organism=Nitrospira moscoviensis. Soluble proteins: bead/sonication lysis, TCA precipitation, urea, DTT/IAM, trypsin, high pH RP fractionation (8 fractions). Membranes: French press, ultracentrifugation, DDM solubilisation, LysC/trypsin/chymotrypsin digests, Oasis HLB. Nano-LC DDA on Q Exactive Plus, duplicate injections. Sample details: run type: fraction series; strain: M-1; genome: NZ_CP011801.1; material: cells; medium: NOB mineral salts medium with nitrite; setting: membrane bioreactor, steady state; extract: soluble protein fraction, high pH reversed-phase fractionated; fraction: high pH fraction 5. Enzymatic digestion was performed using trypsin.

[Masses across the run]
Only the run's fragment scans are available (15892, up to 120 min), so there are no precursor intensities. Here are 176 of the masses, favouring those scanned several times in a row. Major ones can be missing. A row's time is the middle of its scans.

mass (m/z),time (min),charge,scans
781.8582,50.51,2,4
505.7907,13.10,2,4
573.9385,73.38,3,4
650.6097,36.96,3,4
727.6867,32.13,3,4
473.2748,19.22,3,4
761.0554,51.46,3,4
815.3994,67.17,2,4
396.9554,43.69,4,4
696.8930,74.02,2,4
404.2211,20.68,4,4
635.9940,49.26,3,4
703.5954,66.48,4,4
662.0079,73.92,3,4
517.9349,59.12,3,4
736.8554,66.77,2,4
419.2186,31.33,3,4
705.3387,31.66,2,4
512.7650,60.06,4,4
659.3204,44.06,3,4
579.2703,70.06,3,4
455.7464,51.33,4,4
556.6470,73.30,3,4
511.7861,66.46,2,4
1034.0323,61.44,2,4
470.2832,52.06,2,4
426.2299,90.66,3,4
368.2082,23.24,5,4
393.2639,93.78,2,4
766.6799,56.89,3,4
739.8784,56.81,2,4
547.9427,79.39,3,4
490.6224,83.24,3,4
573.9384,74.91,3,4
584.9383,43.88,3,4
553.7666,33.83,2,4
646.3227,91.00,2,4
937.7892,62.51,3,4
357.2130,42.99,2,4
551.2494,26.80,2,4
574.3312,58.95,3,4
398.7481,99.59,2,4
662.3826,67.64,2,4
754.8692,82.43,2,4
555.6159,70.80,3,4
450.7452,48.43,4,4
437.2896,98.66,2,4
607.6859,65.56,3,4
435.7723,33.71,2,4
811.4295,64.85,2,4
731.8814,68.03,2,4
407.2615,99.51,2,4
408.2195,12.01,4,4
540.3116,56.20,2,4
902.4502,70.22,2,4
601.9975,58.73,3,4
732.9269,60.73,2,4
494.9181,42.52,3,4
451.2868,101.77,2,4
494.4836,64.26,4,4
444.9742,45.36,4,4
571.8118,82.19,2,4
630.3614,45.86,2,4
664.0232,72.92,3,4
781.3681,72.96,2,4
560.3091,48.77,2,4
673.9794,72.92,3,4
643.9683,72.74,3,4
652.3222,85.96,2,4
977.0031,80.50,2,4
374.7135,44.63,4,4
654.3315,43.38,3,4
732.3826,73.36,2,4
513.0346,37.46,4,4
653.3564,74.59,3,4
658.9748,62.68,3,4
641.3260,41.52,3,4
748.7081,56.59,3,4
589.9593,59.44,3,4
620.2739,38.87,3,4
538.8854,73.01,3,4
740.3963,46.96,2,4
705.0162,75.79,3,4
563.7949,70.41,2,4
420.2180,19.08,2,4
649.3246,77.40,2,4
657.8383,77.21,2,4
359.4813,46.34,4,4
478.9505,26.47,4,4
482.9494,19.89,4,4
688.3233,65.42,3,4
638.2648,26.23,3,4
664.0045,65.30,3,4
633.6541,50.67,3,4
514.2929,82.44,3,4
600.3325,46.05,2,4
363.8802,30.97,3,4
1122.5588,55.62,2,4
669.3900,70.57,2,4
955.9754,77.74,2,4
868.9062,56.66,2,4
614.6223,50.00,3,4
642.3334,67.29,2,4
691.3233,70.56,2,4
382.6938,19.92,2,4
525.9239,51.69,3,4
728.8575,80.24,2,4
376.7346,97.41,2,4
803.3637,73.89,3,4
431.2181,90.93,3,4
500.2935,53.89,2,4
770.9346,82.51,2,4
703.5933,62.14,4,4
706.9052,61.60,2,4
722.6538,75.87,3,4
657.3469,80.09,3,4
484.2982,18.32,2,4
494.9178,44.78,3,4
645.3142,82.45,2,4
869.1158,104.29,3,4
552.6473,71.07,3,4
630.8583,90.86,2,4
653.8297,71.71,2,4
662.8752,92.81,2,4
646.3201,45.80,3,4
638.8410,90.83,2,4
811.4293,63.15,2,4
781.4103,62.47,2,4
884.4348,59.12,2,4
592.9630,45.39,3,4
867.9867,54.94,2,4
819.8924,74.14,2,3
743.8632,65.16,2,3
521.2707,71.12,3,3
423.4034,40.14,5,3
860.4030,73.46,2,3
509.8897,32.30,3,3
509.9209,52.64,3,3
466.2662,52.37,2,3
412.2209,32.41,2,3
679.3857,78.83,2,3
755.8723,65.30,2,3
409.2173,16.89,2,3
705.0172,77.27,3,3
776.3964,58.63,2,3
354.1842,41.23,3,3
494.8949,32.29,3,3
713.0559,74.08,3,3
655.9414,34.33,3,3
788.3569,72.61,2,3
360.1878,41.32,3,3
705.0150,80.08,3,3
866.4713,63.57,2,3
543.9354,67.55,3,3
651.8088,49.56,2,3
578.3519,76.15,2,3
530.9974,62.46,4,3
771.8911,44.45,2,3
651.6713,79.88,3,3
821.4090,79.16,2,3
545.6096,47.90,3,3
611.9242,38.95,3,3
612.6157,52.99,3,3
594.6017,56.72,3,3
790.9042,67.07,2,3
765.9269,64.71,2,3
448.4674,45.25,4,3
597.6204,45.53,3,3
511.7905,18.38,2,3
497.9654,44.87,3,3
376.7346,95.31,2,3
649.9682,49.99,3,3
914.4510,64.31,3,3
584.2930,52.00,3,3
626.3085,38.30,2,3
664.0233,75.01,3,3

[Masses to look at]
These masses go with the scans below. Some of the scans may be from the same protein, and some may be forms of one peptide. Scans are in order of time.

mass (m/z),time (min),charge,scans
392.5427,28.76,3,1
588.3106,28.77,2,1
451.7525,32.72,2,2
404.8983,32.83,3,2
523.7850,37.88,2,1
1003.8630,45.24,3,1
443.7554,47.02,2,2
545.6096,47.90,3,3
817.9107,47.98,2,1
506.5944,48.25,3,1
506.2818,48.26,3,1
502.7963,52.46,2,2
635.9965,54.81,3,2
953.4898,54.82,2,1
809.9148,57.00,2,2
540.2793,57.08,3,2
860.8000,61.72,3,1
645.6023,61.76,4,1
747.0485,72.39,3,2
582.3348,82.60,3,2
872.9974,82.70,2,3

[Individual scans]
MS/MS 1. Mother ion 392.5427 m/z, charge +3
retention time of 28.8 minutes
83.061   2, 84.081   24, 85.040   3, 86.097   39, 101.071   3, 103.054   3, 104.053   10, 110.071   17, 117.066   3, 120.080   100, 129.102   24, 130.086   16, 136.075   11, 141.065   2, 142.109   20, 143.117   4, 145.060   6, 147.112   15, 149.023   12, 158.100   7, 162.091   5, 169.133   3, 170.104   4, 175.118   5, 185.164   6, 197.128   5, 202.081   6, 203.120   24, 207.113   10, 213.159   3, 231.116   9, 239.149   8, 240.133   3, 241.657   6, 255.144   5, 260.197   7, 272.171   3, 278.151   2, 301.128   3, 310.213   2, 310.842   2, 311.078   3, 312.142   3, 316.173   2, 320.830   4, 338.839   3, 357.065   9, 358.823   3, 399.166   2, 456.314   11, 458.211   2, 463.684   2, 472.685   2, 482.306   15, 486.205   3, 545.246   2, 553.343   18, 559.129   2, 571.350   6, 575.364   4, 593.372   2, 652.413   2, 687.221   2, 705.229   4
Peak annotations: 147.112 (y1), 260.197 (y2), 456.314 (y4), 593.372 (y5), 129.102 (y1-H2O), 130.086 (y1-NH3), 207.113 (a2), 117.066 (int. SG-CO), 145.060 (int. SG), 169.133 (int. PV-CO), 185.164 (int. VL-CO), 197.128 (int. PV), 202.081 (int. SGG), 213.159 (int. VL), 301.128 (int. YH), 310.213 (int. PVL), 84.081 (immonium K-NH3), 86.097 (immonium L/I), 110.071 (immonium H), 120.080 (immonium F), 136.075 (immonium Y)
Peptide: FSGGAYHPVLK
Est. probability: 0.90
Source protein: ParB-like N-terminal domain-containing protein (NITMOv2_0036, A0A0K2G6C6)

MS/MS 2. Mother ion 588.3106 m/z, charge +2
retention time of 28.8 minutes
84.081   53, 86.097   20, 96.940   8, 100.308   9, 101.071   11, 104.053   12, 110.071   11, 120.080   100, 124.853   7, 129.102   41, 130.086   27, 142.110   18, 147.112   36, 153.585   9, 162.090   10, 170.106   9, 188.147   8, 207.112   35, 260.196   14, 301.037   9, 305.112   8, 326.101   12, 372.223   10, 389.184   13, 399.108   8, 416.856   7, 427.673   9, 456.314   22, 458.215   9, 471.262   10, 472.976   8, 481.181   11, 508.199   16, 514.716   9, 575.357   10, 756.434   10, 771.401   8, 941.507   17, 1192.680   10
Same neutral mass as scan 1, at another charge and at about the same time. Recurring here: scan 1's y1, y2 and y4.
Peak annotations: 147.112 (y1), 260.196 (y2), 456.314 (y4), 756.434 (y6), 941.507 (y9), 471.262 (y9++), 129.102 (y1-H2O), 130.086 (y1-NH3), 207.112 (a2), 84.081 (immonium K-NH3), 86.097 (immonium L/I), 110.071 (immonium H), 120.080 (immonium F)
Peptide: FSGGAYHPVLK
Est. probability: 0.99
Source protein: ParB-like N-terminal domain-containing protein (NITMOv2_0036, A0A0K2G6C6)

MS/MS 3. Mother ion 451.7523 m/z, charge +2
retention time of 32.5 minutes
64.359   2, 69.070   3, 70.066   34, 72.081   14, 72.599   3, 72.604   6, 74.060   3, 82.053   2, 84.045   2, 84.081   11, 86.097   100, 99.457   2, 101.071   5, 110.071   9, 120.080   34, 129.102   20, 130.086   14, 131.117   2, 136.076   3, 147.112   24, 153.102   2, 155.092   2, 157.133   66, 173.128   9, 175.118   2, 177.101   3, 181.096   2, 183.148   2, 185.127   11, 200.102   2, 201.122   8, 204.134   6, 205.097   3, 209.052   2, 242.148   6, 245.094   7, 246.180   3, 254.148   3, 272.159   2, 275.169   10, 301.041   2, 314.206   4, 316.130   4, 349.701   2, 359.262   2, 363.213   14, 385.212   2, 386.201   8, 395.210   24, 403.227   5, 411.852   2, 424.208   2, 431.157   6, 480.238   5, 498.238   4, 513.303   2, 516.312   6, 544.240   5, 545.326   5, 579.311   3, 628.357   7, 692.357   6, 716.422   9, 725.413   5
Peak annotations: 147.112 (y1), 246.180 (y2), 359.262 (y3), 545.326 (y5), 692.357 (y6), 395.210 (y7++), 544.240 (b5), 129.102 (y1-H2O), 130.086 (y1-NH3), 725.413 (y7-CH4SO), 363.213 (y7-CH4SO++), 386.201 (y7-H2O++), 183.148 (a2), 245.094 (int. PM[Oxidation]), 316.130 (int. PM[Oxidation]A), 431.157 (int. PM[Oxidation]AD), 70.066 (immonium P), 72.081 (immonium V), 84.081 (immonium K-NH3), 86.097 (immonium L/I)
Peptide: LPM[Oxidation]ADLVK
Est. probability: 0.99
Source protein: Trigger factor (tig, A0A0K2G6S9)
Probable co-eluting peptide: AISLIQAGK (2+, m/z 450.78): 185.127 (b2), 204.134 (y2), 272.159 (b3), 275.169 (y3), 403.227 (y4), 516.312 (y5), 716.422 (y7)

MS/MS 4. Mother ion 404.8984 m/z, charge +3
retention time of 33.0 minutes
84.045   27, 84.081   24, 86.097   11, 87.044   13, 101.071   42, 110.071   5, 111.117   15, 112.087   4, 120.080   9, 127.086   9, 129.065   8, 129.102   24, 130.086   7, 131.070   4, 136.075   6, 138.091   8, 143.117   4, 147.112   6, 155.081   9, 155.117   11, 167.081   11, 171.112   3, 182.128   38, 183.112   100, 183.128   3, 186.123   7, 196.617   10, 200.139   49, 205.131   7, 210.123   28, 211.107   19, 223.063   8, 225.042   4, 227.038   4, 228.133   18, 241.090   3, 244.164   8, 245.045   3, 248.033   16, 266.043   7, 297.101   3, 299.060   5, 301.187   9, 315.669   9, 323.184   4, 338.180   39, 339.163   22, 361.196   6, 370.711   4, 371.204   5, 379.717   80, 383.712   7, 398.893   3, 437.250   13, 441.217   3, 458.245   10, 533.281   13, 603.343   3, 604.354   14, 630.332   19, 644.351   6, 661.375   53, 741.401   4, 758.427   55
Peak annotations: 147.112 (y1), 301.187 (y3), 604.354 (y5), 661.375 (y6), 758.427 (y7), 379.717 (y7++), 228.133 (b2), 129.102 (y1-H2O), 130.086 (y1-NH3), 186.123 (y2-H2O), 644.351 (y6-NH3), 741.401 (y7-NH3), 371.204 (y7-NH3++), 210.123 (b2-H2O), 211.107 (b2-NH3), 338.180 (b3-H2O), 339.163 (b3-NH3), 437.250 (b4-H2O), 101.071 (a1), 200.139 (a2), 398.893 (prec-H2O+++), 127.086 (int. PG-CO), 155.081 (int. PG), 361.196 (int. GFR), 84.045 (immonium Q-NH3), 84.081 (immonium K-NH3), 112.087 (immonium R-NH3), 120.080 (immonium F)
Peptide: QVQVPGFRPGK
Est. probability: 0.99
Source protein: Trigger factor (tig, A0A0K2G6S9)

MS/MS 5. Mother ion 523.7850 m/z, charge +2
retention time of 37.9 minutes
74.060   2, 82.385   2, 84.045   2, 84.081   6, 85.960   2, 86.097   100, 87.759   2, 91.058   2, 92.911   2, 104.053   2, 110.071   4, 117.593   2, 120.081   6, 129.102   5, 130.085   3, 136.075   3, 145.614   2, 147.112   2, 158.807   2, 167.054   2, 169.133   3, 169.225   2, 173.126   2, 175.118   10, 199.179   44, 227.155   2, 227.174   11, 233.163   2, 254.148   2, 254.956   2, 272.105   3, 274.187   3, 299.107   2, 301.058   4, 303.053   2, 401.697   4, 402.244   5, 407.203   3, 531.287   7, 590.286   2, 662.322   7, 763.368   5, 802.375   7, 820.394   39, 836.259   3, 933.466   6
Peak annotations: 175.118 (y1), 274.187 (y2), 402.244 (y3), 531.287 (y4), 662.322 (y5), 763.368 (y6), 820.394 (y7), 933.466 (y8), 227.174 (b2), 802.375 (y7-H2O), 401.697 (y7-H2O++), 199.179 (a2), 74.060 (immonium T), 84.045 (immonium E-H2O), 86.097 (immonium L/I), 104.053 (immonium M)
Peptide: LLGTMEQVR
Est. probability: 0.99
Source protein: histidine kinase (NITMOv2_2503, A0A0K2GD94)

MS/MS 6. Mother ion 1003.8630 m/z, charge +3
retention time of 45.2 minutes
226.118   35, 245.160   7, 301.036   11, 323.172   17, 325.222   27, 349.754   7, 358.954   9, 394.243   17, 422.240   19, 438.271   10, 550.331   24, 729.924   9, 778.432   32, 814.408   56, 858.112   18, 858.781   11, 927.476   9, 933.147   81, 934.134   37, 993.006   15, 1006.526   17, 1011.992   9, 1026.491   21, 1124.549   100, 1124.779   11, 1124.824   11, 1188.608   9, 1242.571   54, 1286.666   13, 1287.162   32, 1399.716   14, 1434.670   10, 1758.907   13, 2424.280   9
Peak annotations: 814.408 (y9), 1242.571 (y14), 1026.491 (y22++), 1124.549 (y24++), 1188.608 (y25++), 1286.666 (y27++), 933.147 (y30+++), 438.271 (b5), 226.118 (int. PGA), 323.172 (int. PGAP), 325.222 (int. PVK), 422.240 (int. PGAPV), 550.331 (int. PGAPVK), 1287.162 (y27++ isotope)
Peptide: LVPGAPVKPVPAAEAVRN[Deamidated]GQAGDGTPAGAANR
Est. probability: 0.55
Other possibilities: other (prob. 0.45)
Source protein: RND efflux system, membrane fusion protein (NITMOv2_0024, A0A0K2G6A9), if the peptide is right

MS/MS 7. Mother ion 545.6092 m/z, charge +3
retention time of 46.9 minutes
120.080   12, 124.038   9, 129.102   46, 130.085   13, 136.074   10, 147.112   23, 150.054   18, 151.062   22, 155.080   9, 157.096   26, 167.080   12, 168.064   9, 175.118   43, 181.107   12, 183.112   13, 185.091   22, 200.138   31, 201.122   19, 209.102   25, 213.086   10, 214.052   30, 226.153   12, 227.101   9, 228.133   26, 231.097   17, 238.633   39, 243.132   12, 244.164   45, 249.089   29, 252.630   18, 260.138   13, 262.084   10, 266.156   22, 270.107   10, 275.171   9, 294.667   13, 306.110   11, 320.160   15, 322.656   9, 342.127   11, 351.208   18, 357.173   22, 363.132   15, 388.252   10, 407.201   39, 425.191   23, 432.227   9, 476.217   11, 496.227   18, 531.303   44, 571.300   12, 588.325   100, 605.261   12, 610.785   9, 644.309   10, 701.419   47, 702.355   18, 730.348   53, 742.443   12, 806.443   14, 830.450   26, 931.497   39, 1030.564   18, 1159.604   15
Peak annotations: 175.118 (y1), 531.303 (y4), 266.156 (y4++), 588.325 (y5), 294.667 (y5++), 351.208 (y6++), 830.450 (y7), 931.497 (y8), 1030.564 (y9), 1159.604 (y10), 249.089 (b2), 363.132 (b3), 476.217 (b4), 605.261 (b5), 571.300 (y5-NH3), 185.091 (b2-CH4SO), 357.173 (int. NLE)
Peptide: TM[Oxidation]NLEVTELGPMKR
Est. probability: 0.99
Source protein: Trigger factor (tig, A0A0K2G6S9)
Probable co-eluting peptide: RYSPPEVSAM[Oxidation]ILQK (3+, m/z 545.62): 147.112 (y1), 275.171 (y2), 388.252 (y3), 407.201 (b3), 730.348 (b6), 806.443 (y7)

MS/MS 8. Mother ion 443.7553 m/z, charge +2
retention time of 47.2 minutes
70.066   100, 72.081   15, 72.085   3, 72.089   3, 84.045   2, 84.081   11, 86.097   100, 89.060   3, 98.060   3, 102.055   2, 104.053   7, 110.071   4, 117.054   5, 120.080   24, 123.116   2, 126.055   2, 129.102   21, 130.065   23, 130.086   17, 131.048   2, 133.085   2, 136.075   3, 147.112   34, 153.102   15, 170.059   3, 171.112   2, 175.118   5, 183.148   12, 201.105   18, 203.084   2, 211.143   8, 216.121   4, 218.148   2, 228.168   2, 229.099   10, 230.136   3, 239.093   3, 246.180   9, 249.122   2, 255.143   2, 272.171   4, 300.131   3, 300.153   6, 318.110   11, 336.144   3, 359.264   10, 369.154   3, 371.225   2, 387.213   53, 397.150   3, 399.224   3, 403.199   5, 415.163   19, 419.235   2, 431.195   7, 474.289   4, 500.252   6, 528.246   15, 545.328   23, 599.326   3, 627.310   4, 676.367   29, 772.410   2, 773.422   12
Against scan 3, this peptide measures about 15.99 Da lighter. Shared peaks include scan 3's y1, y2, y3 and y5. Shifted by that mass, divided by the ion's charge: that scan's b5 to 528.246, y6 to 676.367, y7++ to 387.213.
Peak annotations: 147.112 (y1), 246.180 (y2), 359.264 (y3), 474.289 (y4), 545.328 (y5), 676.367 (y6), 773.422 (y7), 387.213 (y7++), 211.143 (b2), 528.246 (b5), 129.102 (y1-H2O), 130.086 (y1-NH3), 228.168 (y2-H2O), 183.148 (a2), 500.252 (a5), 201.105 (int. PM-CO), 203.084 (int. MA), 229.099 (int. PM), 300.153 (int. ADL), 318.110 (int. MAD), 399.224 (int. ADLV), 415.163 (int. PMAD), 431.195 (int. MADL), 627.310 (int. PMADLV), 70.066 (immonium P), 72.081 (immonium V), 84.081 (immonium K-NH3), 86.097 (immonium L/I), 104.053 (immonium M)
Peptide: LPMADLVK
Est. probability: 0.99
Source protein: Trigger factor (tig, A0A0K2G6S9)

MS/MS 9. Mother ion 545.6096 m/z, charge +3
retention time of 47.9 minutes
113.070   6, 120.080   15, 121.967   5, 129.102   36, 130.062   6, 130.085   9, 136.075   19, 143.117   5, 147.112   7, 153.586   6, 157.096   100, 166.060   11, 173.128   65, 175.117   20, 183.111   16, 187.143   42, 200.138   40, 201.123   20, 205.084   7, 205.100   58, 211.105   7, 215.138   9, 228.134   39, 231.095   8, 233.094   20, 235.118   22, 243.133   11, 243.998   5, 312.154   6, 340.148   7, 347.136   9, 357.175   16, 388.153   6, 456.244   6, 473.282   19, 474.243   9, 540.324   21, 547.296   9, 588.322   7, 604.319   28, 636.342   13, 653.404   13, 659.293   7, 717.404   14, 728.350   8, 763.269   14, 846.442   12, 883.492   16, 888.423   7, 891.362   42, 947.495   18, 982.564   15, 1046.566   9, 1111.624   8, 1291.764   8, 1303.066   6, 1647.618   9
Peak annotations: 175.117 (y1), 547.296 (y4), 604.319 (y5), 717.404 (y6), 846.442 (y7), 947.495 (y8), 474.243 (y8++), 1046.566 (y9), 233.094 (b2), 347.136 (b3), 540.324 (y5-CH4SO), 653.404 (y6-CH4SO), 883.492 (y8-CH4SO), 982.564 (y9-CH4SO), 636.342 (y11-NH3++), 205.100 (a2), 357.175 (int. NLE), 456.244 (int. NLEV)
Peptide: TMNLEVTELGPM[Oxidation]KR
Est. probability: 0.99
Source protein: Trigger factor (tig, A0A0K2G6S9)

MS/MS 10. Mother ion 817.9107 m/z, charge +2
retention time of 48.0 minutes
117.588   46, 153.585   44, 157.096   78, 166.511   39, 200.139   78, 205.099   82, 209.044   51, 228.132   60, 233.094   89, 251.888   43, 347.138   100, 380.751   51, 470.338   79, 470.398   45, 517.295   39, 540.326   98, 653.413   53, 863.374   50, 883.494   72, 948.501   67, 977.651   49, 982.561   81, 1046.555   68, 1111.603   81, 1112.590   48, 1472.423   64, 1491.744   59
The same neutral mass as scan 9, at another charge and at about the same time. Recurring here: that scan's b2, b3 and y9.
Peak annotations: 1046.555 (y9), 233.094 (b2), 347.138 (b3), 540.326 (y5-CH4SO), 653.413 (y6-CH4SO), 883.494 (y8-CH4SO), 982.561 (y9-CH4SO), 205.099 (a2)
Peptide: TMNLEVTELGPM[Oxidation]KR
Est. probability: 0.60
Other possibilities: other (prob. 0.40)
Source protein: Trigger factor (tig, A0A0K2G6S9), if the peptide is right

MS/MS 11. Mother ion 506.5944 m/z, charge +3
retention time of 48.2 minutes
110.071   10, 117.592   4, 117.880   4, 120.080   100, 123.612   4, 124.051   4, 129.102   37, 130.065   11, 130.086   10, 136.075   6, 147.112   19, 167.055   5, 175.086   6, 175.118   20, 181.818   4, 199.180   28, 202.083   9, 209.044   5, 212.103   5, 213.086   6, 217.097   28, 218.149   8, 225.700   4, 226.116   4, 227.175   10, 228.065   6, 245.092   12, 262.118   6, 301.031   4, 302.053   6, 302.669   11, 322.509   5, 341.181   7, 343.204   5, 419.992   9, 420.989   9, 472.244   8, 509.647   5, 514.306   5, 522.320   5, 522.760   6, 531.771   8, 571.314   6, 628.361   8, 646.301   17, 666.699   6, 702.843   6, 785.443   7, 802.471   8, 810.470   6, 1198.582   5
Peak annotations: 175.118 (y1), 302.669 (y4++), 531.771 (y8++), 646.301 (y10++), 702.843 (y11++), 227.175 (b2), 522.760 (y8-H2O++), 199.180 (a2)
Peptide: ILNDETLDC[Carbamidomethyl]LRR
Est. probability: 0.90
Source protein: Delta-aminolevulinic acid dehydratase (hemB, A0A0K2GB49)

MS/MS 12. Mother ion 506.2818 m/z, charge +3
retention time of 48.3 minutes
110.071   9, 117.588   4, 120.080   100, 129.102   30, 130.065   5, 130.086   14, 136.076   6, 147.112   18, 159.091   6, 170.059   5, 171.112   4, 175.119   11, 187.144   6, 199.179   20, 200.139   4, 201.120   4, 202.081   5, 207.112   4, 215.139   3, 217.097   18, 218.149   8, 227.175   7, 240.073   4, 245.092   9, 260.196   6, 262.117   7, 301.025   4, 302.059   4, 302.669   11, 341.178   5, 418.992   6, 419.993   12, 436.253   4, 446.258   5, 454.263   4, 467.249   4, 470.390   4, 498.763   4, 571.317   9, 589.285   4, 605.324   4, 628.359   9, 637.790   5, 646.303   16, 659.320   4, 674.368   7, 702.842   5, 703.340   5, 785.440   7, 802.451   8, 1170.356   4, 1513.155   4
Peak annotations: 147.112 (y1), 218.149 (y2), 446.258 (y4), 674.368 (y6), 628.359 (y11++), 262.117 (b2), 129.102 (y1-H2O), 130.086 (y1-NH3), 200.139 (y2-H2O), 201.120 (y2-NH3), 785.440 (y7-NH3), 245.092 (b2-NH3), 341.178 (int. PDK), 454.263 (int. PDKI), 120.080 (immonium F)
Peptide: FNPDKIKLDDLAK
Est. probability: 0.99
Source protein: ParB-like N-terminal domain-containing protein (NITMOv2_0036, A0A0K2G6C6)

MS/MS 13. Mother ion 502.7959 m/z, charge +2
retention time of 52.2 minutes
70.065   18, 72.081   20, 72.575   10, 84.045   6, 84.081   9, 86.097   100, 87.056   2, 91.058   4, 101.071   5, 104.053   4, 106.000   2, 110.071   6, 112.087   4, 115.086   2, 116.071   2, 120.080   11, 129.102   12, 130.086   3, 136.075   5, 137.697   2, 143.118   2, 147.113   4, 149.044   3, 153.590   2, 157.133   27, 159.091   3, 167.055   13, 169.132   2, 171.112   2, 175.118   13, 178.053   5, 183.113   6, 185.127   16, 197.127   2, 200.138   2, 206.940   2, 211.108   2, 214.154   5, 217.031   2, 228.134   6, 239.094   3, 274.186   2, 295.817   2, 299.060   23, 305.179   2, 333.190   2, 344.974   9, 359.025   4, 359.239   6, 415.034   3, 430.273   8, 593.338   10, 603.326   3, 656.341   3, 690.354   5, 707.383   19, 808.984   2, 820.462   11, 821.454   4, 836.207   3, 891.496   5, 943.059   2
Peak annotations: 175.118 (y1), 359.239 (y3), 430.273 (y4), 593.338 (y5), 707.383 (y6), 820.462 (y7), 891.496 (y8), 185.127 (b2), 690.354 (y6-NH3), 157.133 (a2), 200.138 (int. IN-CO), 228.134 (int. IN), 86.097 (immonium L/I), 87.056 (immonium N), 112.087 (immonium R-NH3), 136.075 (immonium Y)
Peptide: LAINYAALR
Est. probability: 0.99
Source protein: Uncharacterized protein (NITMOv2_1264, A0A0K2GAR3)

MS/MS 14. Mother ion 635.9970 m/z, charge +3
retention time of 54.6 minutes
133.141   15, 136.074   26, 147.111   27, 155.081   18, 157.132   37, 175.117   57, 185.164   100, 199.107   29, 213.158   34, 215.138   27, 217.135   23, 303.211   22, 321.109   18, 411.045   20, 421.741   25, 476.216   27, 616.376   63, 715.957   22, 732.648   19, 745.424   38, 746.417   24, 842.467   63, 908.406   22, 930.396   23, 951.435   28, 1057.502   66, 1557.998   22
Peak annotations: 175.117 (y1), 616.376 (y5), 745.424 (y6), 842.467 (y7), 421.741 (y7++), 951.435 (b8), 476.216 (b8++), 157.132 (a2)
Peptide: LAETHHFDLPETLVQR
Est. probability: 0.90
Source protein: Trigger factor (tig, A0A0K2G6S9)

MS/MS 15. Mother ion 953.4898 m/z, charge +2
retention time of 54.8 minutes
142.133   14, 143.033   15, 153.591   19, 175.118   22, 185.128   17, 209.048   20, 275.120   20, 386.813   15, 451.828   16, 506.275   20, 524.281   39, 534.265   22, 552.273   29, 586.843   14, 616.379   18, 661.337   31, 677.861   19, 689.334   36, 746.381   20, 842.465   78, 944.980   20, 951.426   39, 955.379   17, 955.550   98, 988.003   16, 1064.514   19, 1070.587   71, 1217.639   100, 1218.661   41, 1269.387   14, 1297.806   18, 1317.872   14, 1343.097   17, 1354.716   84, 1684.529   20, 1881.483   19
The same neutral mass as scan 14, in a different charge state and at about the same time. The peaks in common include scan 14's b8, y1, y5 and y7.
Peak annotations: 175.118 (y1), 616.379 (y5), 842.465 (y7), 955.550 (y8), 1070.587 (y9), 1217.639 (y10), 1354.716 (y11), 677.861 (y11++), 746.381 (y12++), 185.128 (b2), 552.273 (b5), 689.334 (b6), 951.426 (b8), 1064.514 (b9), 534.265 (b5-H2O), 524.281 (a5), 661.337 (a6), 944.980 (prec-NH3++)
Peptide: LAETHHFDLPETLVQR
Est. probability: 0.99
Source protein: Trigger factor (tig, A0A0K2G6S9)

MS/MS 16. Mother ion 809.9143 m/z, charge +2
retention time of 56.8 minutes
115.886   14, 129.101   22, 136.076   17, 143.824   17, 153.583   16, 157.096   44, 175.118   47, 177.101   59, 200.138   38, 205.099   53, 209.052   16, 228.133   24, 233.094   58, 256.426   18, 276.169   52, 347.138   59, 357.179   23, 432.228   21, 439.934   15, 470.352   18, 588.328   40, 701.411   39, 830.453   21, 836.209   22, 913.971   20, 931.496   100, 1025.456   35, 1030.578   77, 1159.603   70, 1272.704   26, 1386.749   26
Against scan 7, this peptide measures about 15.99 Da lighter. Recurring here: that scan's y1, y5, y7, y8, y9 and y10. Moved by the same mass: scan 7's b2 to 233.094, b3 to 347.138.
Peak annotations: 175.118 (y1), 588.328 (y5), 701.411 (y6), 830.453 (y7), 931.496 (y8), 1030.578 (y9), 1159.603 (y10), 1272.704 (y11), 1386.749 (y12), 233.094 (b2), 347.138 (b3), 205.099 (a2), 200.138 (int. NL-CO), 228.133 (int. NL), 357.179 (int. NLE)
Peptide: TMNLEVTELGPMKR
Est. probability: 0.99
Source protein: Trigger factor (tig, A0A0K2G6S9)

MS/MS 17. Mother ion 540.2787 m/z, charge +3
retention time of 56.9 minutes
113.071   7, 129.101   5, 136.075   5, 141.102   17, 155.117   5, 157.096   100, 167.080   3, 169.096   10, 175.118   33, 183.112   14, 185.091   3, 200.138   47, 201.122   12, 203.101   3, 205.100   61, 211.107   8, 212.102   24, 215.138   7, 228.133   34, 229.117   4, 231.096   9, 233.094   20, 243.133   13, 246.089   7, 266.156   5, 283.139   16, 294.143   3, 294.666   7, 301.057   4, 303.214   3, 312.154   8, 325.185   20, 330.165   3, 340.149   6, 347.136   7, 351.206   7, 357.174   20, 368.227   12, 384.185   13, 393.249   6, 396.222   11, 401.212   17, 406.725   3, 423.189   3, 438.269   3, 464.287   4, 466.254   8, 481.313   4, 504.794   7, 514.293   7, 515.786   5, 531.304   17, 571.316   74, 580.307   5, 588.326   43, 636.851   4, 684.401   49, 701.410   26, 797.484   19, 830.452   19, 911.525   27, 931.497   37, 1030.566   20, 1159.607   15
The same neutral mass as scan 16, at another charge and at about the same time. The peaks in common include that scan's b3, y1, y5, y6, y7, y8, y9 and y10.
Peak annotations: 175.118 (y1), 303.214 (y2), 531.304 (y4), 266.156 (y4++), 588.326 (y5), 294.666 (y5++), 701.410 (y6), 351.206 (y6++), 830.452 (y7), 931.497 (y8), 466.254 (y8++), 1030.566 (y9), 515.786 (y9++), 1159.607 (y10), 580.307 (y10++), 636.851 (y11++), 233.094 (b2), 347.136 (b3), 406.725 (y7-H2O++), 205.100 (a2), 183.112 (int. VT-H2O), 200.138 (int. NL-CO), 201.122 (int. VT), 203.101 (int. TE-CO), 211.107 (int. EV-H2O), 215.138 (int. LE-CO), 228.133 (int. NL), 229.117 (int. EV), 231.096 (int. TE), 243.133 (int. LE), 246.089 (int. MN), 312.154 (int. EVT-H2O), 330.165 (int. EVT), 357.174 (int. NLE)
Peptide: TMNLEVTELGPMKR
Est. probability: 0.99
Source protein: Trigger factor (tig, A0A0K2G6S9)
Probable co-eluting peptide: APNLLGLPER (2+, m/z 540.31): 169.096 (b2), 283.139 (b3), 396.222 (b4), 401.212 (y3), 514.293 (y4), 571.316 (y5), 684.401 (y6), 797.484 (y7), 911.525 (y8)

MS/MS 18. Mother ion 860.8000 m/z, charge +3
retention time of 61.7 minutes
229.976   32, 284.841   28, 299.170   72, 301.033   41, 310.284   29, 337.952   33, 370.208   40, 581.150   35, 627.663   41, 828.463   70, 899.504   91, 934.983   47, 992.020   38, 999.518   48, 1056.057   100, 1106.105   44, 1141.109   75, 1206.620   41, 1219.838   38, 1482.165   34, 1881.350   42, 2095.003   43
Peak annotations: 828.463 (y8), 899.504 (y9), 999.518 (y18++), 1056.057 (y19++), 1141.109 (y21++), 299.170 (b3), 370.208 (b4)
Peptide: VAQAVLELDREKDNVAAAQLAAQR picked at isotope +1
Est. probability: 0.90
Source protein: histidine kinase (NITMOv2_2503, A0A0K2GD94)

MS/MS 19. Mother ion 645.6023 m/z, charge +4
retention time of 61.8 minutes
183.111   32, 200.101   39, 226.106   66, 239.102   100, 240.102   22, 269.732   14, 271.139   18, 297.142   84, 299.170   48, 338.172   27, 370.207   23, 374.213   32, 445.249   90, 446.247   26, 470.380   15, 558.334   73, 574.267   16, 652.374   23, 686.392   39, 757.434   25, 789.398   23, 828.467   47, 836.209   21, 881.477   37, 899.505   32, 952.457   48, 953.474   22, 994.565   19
Peak annotations: 374.213 (y3), 445.249 (y4), 558.334 (y5), 686.392 (y6), 757.434 (y7), 828.467 (y8), 899.505 (y9), 299.170 (b3), 370.207 (b4), 271.139 (int. AQA)
Peptide: VAQAVLELDREKDNVAAAQLAAQR
Est. probability: 0.90
Source protein: histidine kinase (NITMOv2_2503, A0A0K2GD94)

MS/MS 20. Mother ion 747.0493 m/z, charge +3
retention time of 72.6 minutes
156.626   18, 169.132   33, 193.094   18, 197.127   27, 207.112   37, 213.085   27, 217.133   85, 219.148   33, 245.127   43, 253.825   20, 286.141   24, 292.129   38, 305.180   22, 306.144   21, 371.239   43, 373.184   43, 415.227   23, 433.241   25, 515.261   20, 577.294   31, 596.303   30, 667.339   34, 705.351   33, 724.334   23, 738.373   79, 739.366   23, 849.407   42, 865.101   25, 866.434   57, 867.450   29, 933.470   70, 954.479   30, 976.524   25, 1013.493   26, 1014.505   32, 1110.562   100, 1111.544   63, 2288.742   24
Peak annotations: 305.180 (y3), 433.241 (y4), 596.303 (y5), 667.339 (y6), 738.373 (y7), 866.434 (y8), 1013.493 (y9), 1110.562 (y10), 577.294 (b5), 705.351 (b6), 933.470 (b8), 415.227 (y4-H2O), 849.407 (y8-NH3), 169.132 (int. PV-CO), 197.127 (int. PV), 213.085 (int. DP), 217.133 (int. PF-CO), 245.127 (int. PF), 292.129 (int. YQ), 306.144 (int. AAY), 373.184 (int. PFQ), 515.261 (int. PFQAA), 1014.505 (y9 isotope)
Peptide: GDKLYQIDPVPFQAAYQSAK
Est. probability: 0.99
Source protein: RND efflux system, membrane fusion protein (NITMOv2_0024, A0A0K2G6A9)

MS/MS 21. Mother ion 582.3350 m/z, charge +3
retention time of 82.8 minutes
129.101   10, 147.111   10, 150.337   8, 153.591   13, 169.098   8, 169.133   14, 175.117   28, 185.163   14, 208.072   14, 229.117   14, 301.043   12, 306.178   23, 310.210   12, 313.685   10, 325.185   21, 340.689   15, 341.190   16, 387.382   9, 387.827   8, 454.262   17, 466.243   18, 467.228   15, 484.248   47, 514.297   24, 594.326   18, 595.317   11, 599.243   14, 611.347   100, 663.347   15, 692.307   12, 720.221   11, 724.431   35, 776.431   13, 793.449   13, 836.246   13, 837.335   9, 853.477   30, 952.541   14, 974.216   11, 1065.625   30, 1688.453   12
Peak annotations: 175.117 (y1), 514.297 (y4), 611.347 (y5), 306.178 (y5++), 724.431 (y6), 853.477 (y7), 952.541 (y8), 1065.625 (y9), 484.248 (b5), 793.449 (b8), 594.326 (y5-NH3), 466.243 (b5-H2O), 663.347 (b7-NH3), 776.431 (b8-NH3), 229.117 (int. VE), 310.210 (int. PVL), 325.185 (int. INP)
Peptide: QAGINPVLVEIPPLER
Est. probability: 0.99
Source protein: Trigger factor (tig, A0A0K2G6S9)

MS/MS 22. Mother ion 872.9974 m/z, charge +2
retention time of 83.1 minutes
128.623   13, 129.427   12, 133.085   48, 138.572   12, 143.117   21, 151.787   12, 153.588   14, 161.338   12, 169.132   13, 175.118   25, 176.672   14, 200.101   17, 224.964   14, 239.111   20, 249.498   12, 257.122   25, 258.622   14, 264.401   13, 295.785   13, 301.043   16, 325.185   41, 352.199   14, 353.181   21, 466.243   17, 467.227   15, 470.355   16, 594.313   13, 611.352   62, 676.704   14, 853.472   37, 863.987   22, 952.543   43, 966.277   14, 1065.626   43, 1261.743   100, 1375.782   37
Same neutral mass as scan 21, in a different charge state and at about the same time. The peaks in common include that scan's y1, y5, y7, y8 and y9.
Peak annotations: 175.118 (y1), 611.352 (y5), 853.472 (y7), 952.543 (y8), 1065.626 (y9), 1261.743 (y11), 1375.782 (y12), 200.101 (b2), 257.122 (b3), 239.111 (b3-H2O), 352.199 (b4-H2O), 353.181 (b4-NH3), 466.243 (b5-H2O), 467.227 (b5-NH3), 863.987 (prec-H2O++), 325.185 (int. INP)
Peptide: QAGINPVLVEIPPLER
Est. probability: 0.99
Source protein: Trigger factor (tig, A0A0K2G6S9)

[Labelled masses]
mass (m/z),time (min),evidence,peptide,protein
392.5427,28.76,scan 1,FSGGAYHPVLK,ParB-like N-terminal domain-containing protein (A0A0K2G6C6)
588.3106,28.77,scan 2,FSGGAYHPVLK,ParB-like N-terminal domain-containing protein (A0A0K2G6C6)
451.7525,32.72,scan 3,LPM[Oxidation]ADLVK,tig
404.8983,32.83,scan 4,QVQVPGFRPGK,tig
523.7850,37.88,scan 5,LLGTMEQVR,histidine kinase (A0A0K2GD94)
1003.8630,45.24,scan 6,LVPGAPVKPVPAAEAVRN[Deamidated]GQAGDGTPAGAANR (uncertain),"RND efflux system, membrane fusion protein (A0A0K2G6A9), if the peptide is right"
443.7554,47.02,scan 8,LPMADLVK,tig
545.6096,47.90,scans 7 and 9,TM[Oxidation]NLEVTELGPMKR,tig
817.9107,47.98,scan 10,TMNLEVTELGPM[Oxidation]KR (uncertain),"tig, if the peptide is right"
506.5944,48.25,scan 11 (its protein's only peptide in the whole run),ILNDETLDC[Carbamidomethyl]LRR,hemB (rests on one peptide)
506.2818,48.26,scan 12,FNPDKIKLDDLAK,ParB-like N-terminal domain-containing protein (A0A0K2G6C6)
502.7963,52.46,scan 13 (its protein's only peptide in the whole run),LAINYAALR,Uncharacterized protein (A0A0K2GAR3) (rests on one peptide)
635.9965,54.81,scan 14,LAETHHFDLPETLVQR,tig
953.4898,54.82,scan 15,LAETHHFDLPETLVQR,tig
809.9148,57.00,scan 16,TMNLEVTELGPMKR,tig
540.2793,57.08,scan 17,TMNLEVTELGPMKR,tig
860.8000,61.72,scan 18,VAQAVLELDREKDNVAAAQLAAQR picked at isotope +1,histidine kinase (A0A0K2GD94)
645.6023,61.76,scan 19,VAQAVLELDREKDNVAAAQLAAQR,histidine kinase (A0A0K2GD94)
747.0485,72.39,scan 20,GDKLYQIDPVPFQAAYQSAK,"RND efflux system, membrane fusion protein (A0A0K2G6A9)"
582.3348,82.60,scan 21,QAGINPVLVEIPPLER,tig
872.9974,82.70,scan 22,QAGINPVLVEIPPLER,tig

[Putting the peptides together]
- Scans 1, 2 and 12: 2 peptides of ParB-like N-terminal domain-containing protein (NITMOv2_0036, A0A0K2G6C6). These scans cover residues 214-224 and 309-321 of its 330 residues.
- Scans 3, 4, 7, 8, 9, 14, 15, 16, 17, 21 and 22: 5 peptides of Trigger factor (tig, A0A0K2G6S9). These scans cover residues 2-15, 40-50, 83-98, 304-319 and 399-406 of its 440 residues. Scan 10 may belong here too.
- Scans 5, 18 and 19: 2 peptides of histidine kinase (NITMOv2_2503, A0A0K2GD94). These scans cover residues 206-214 and 269-292 of its 528 residues.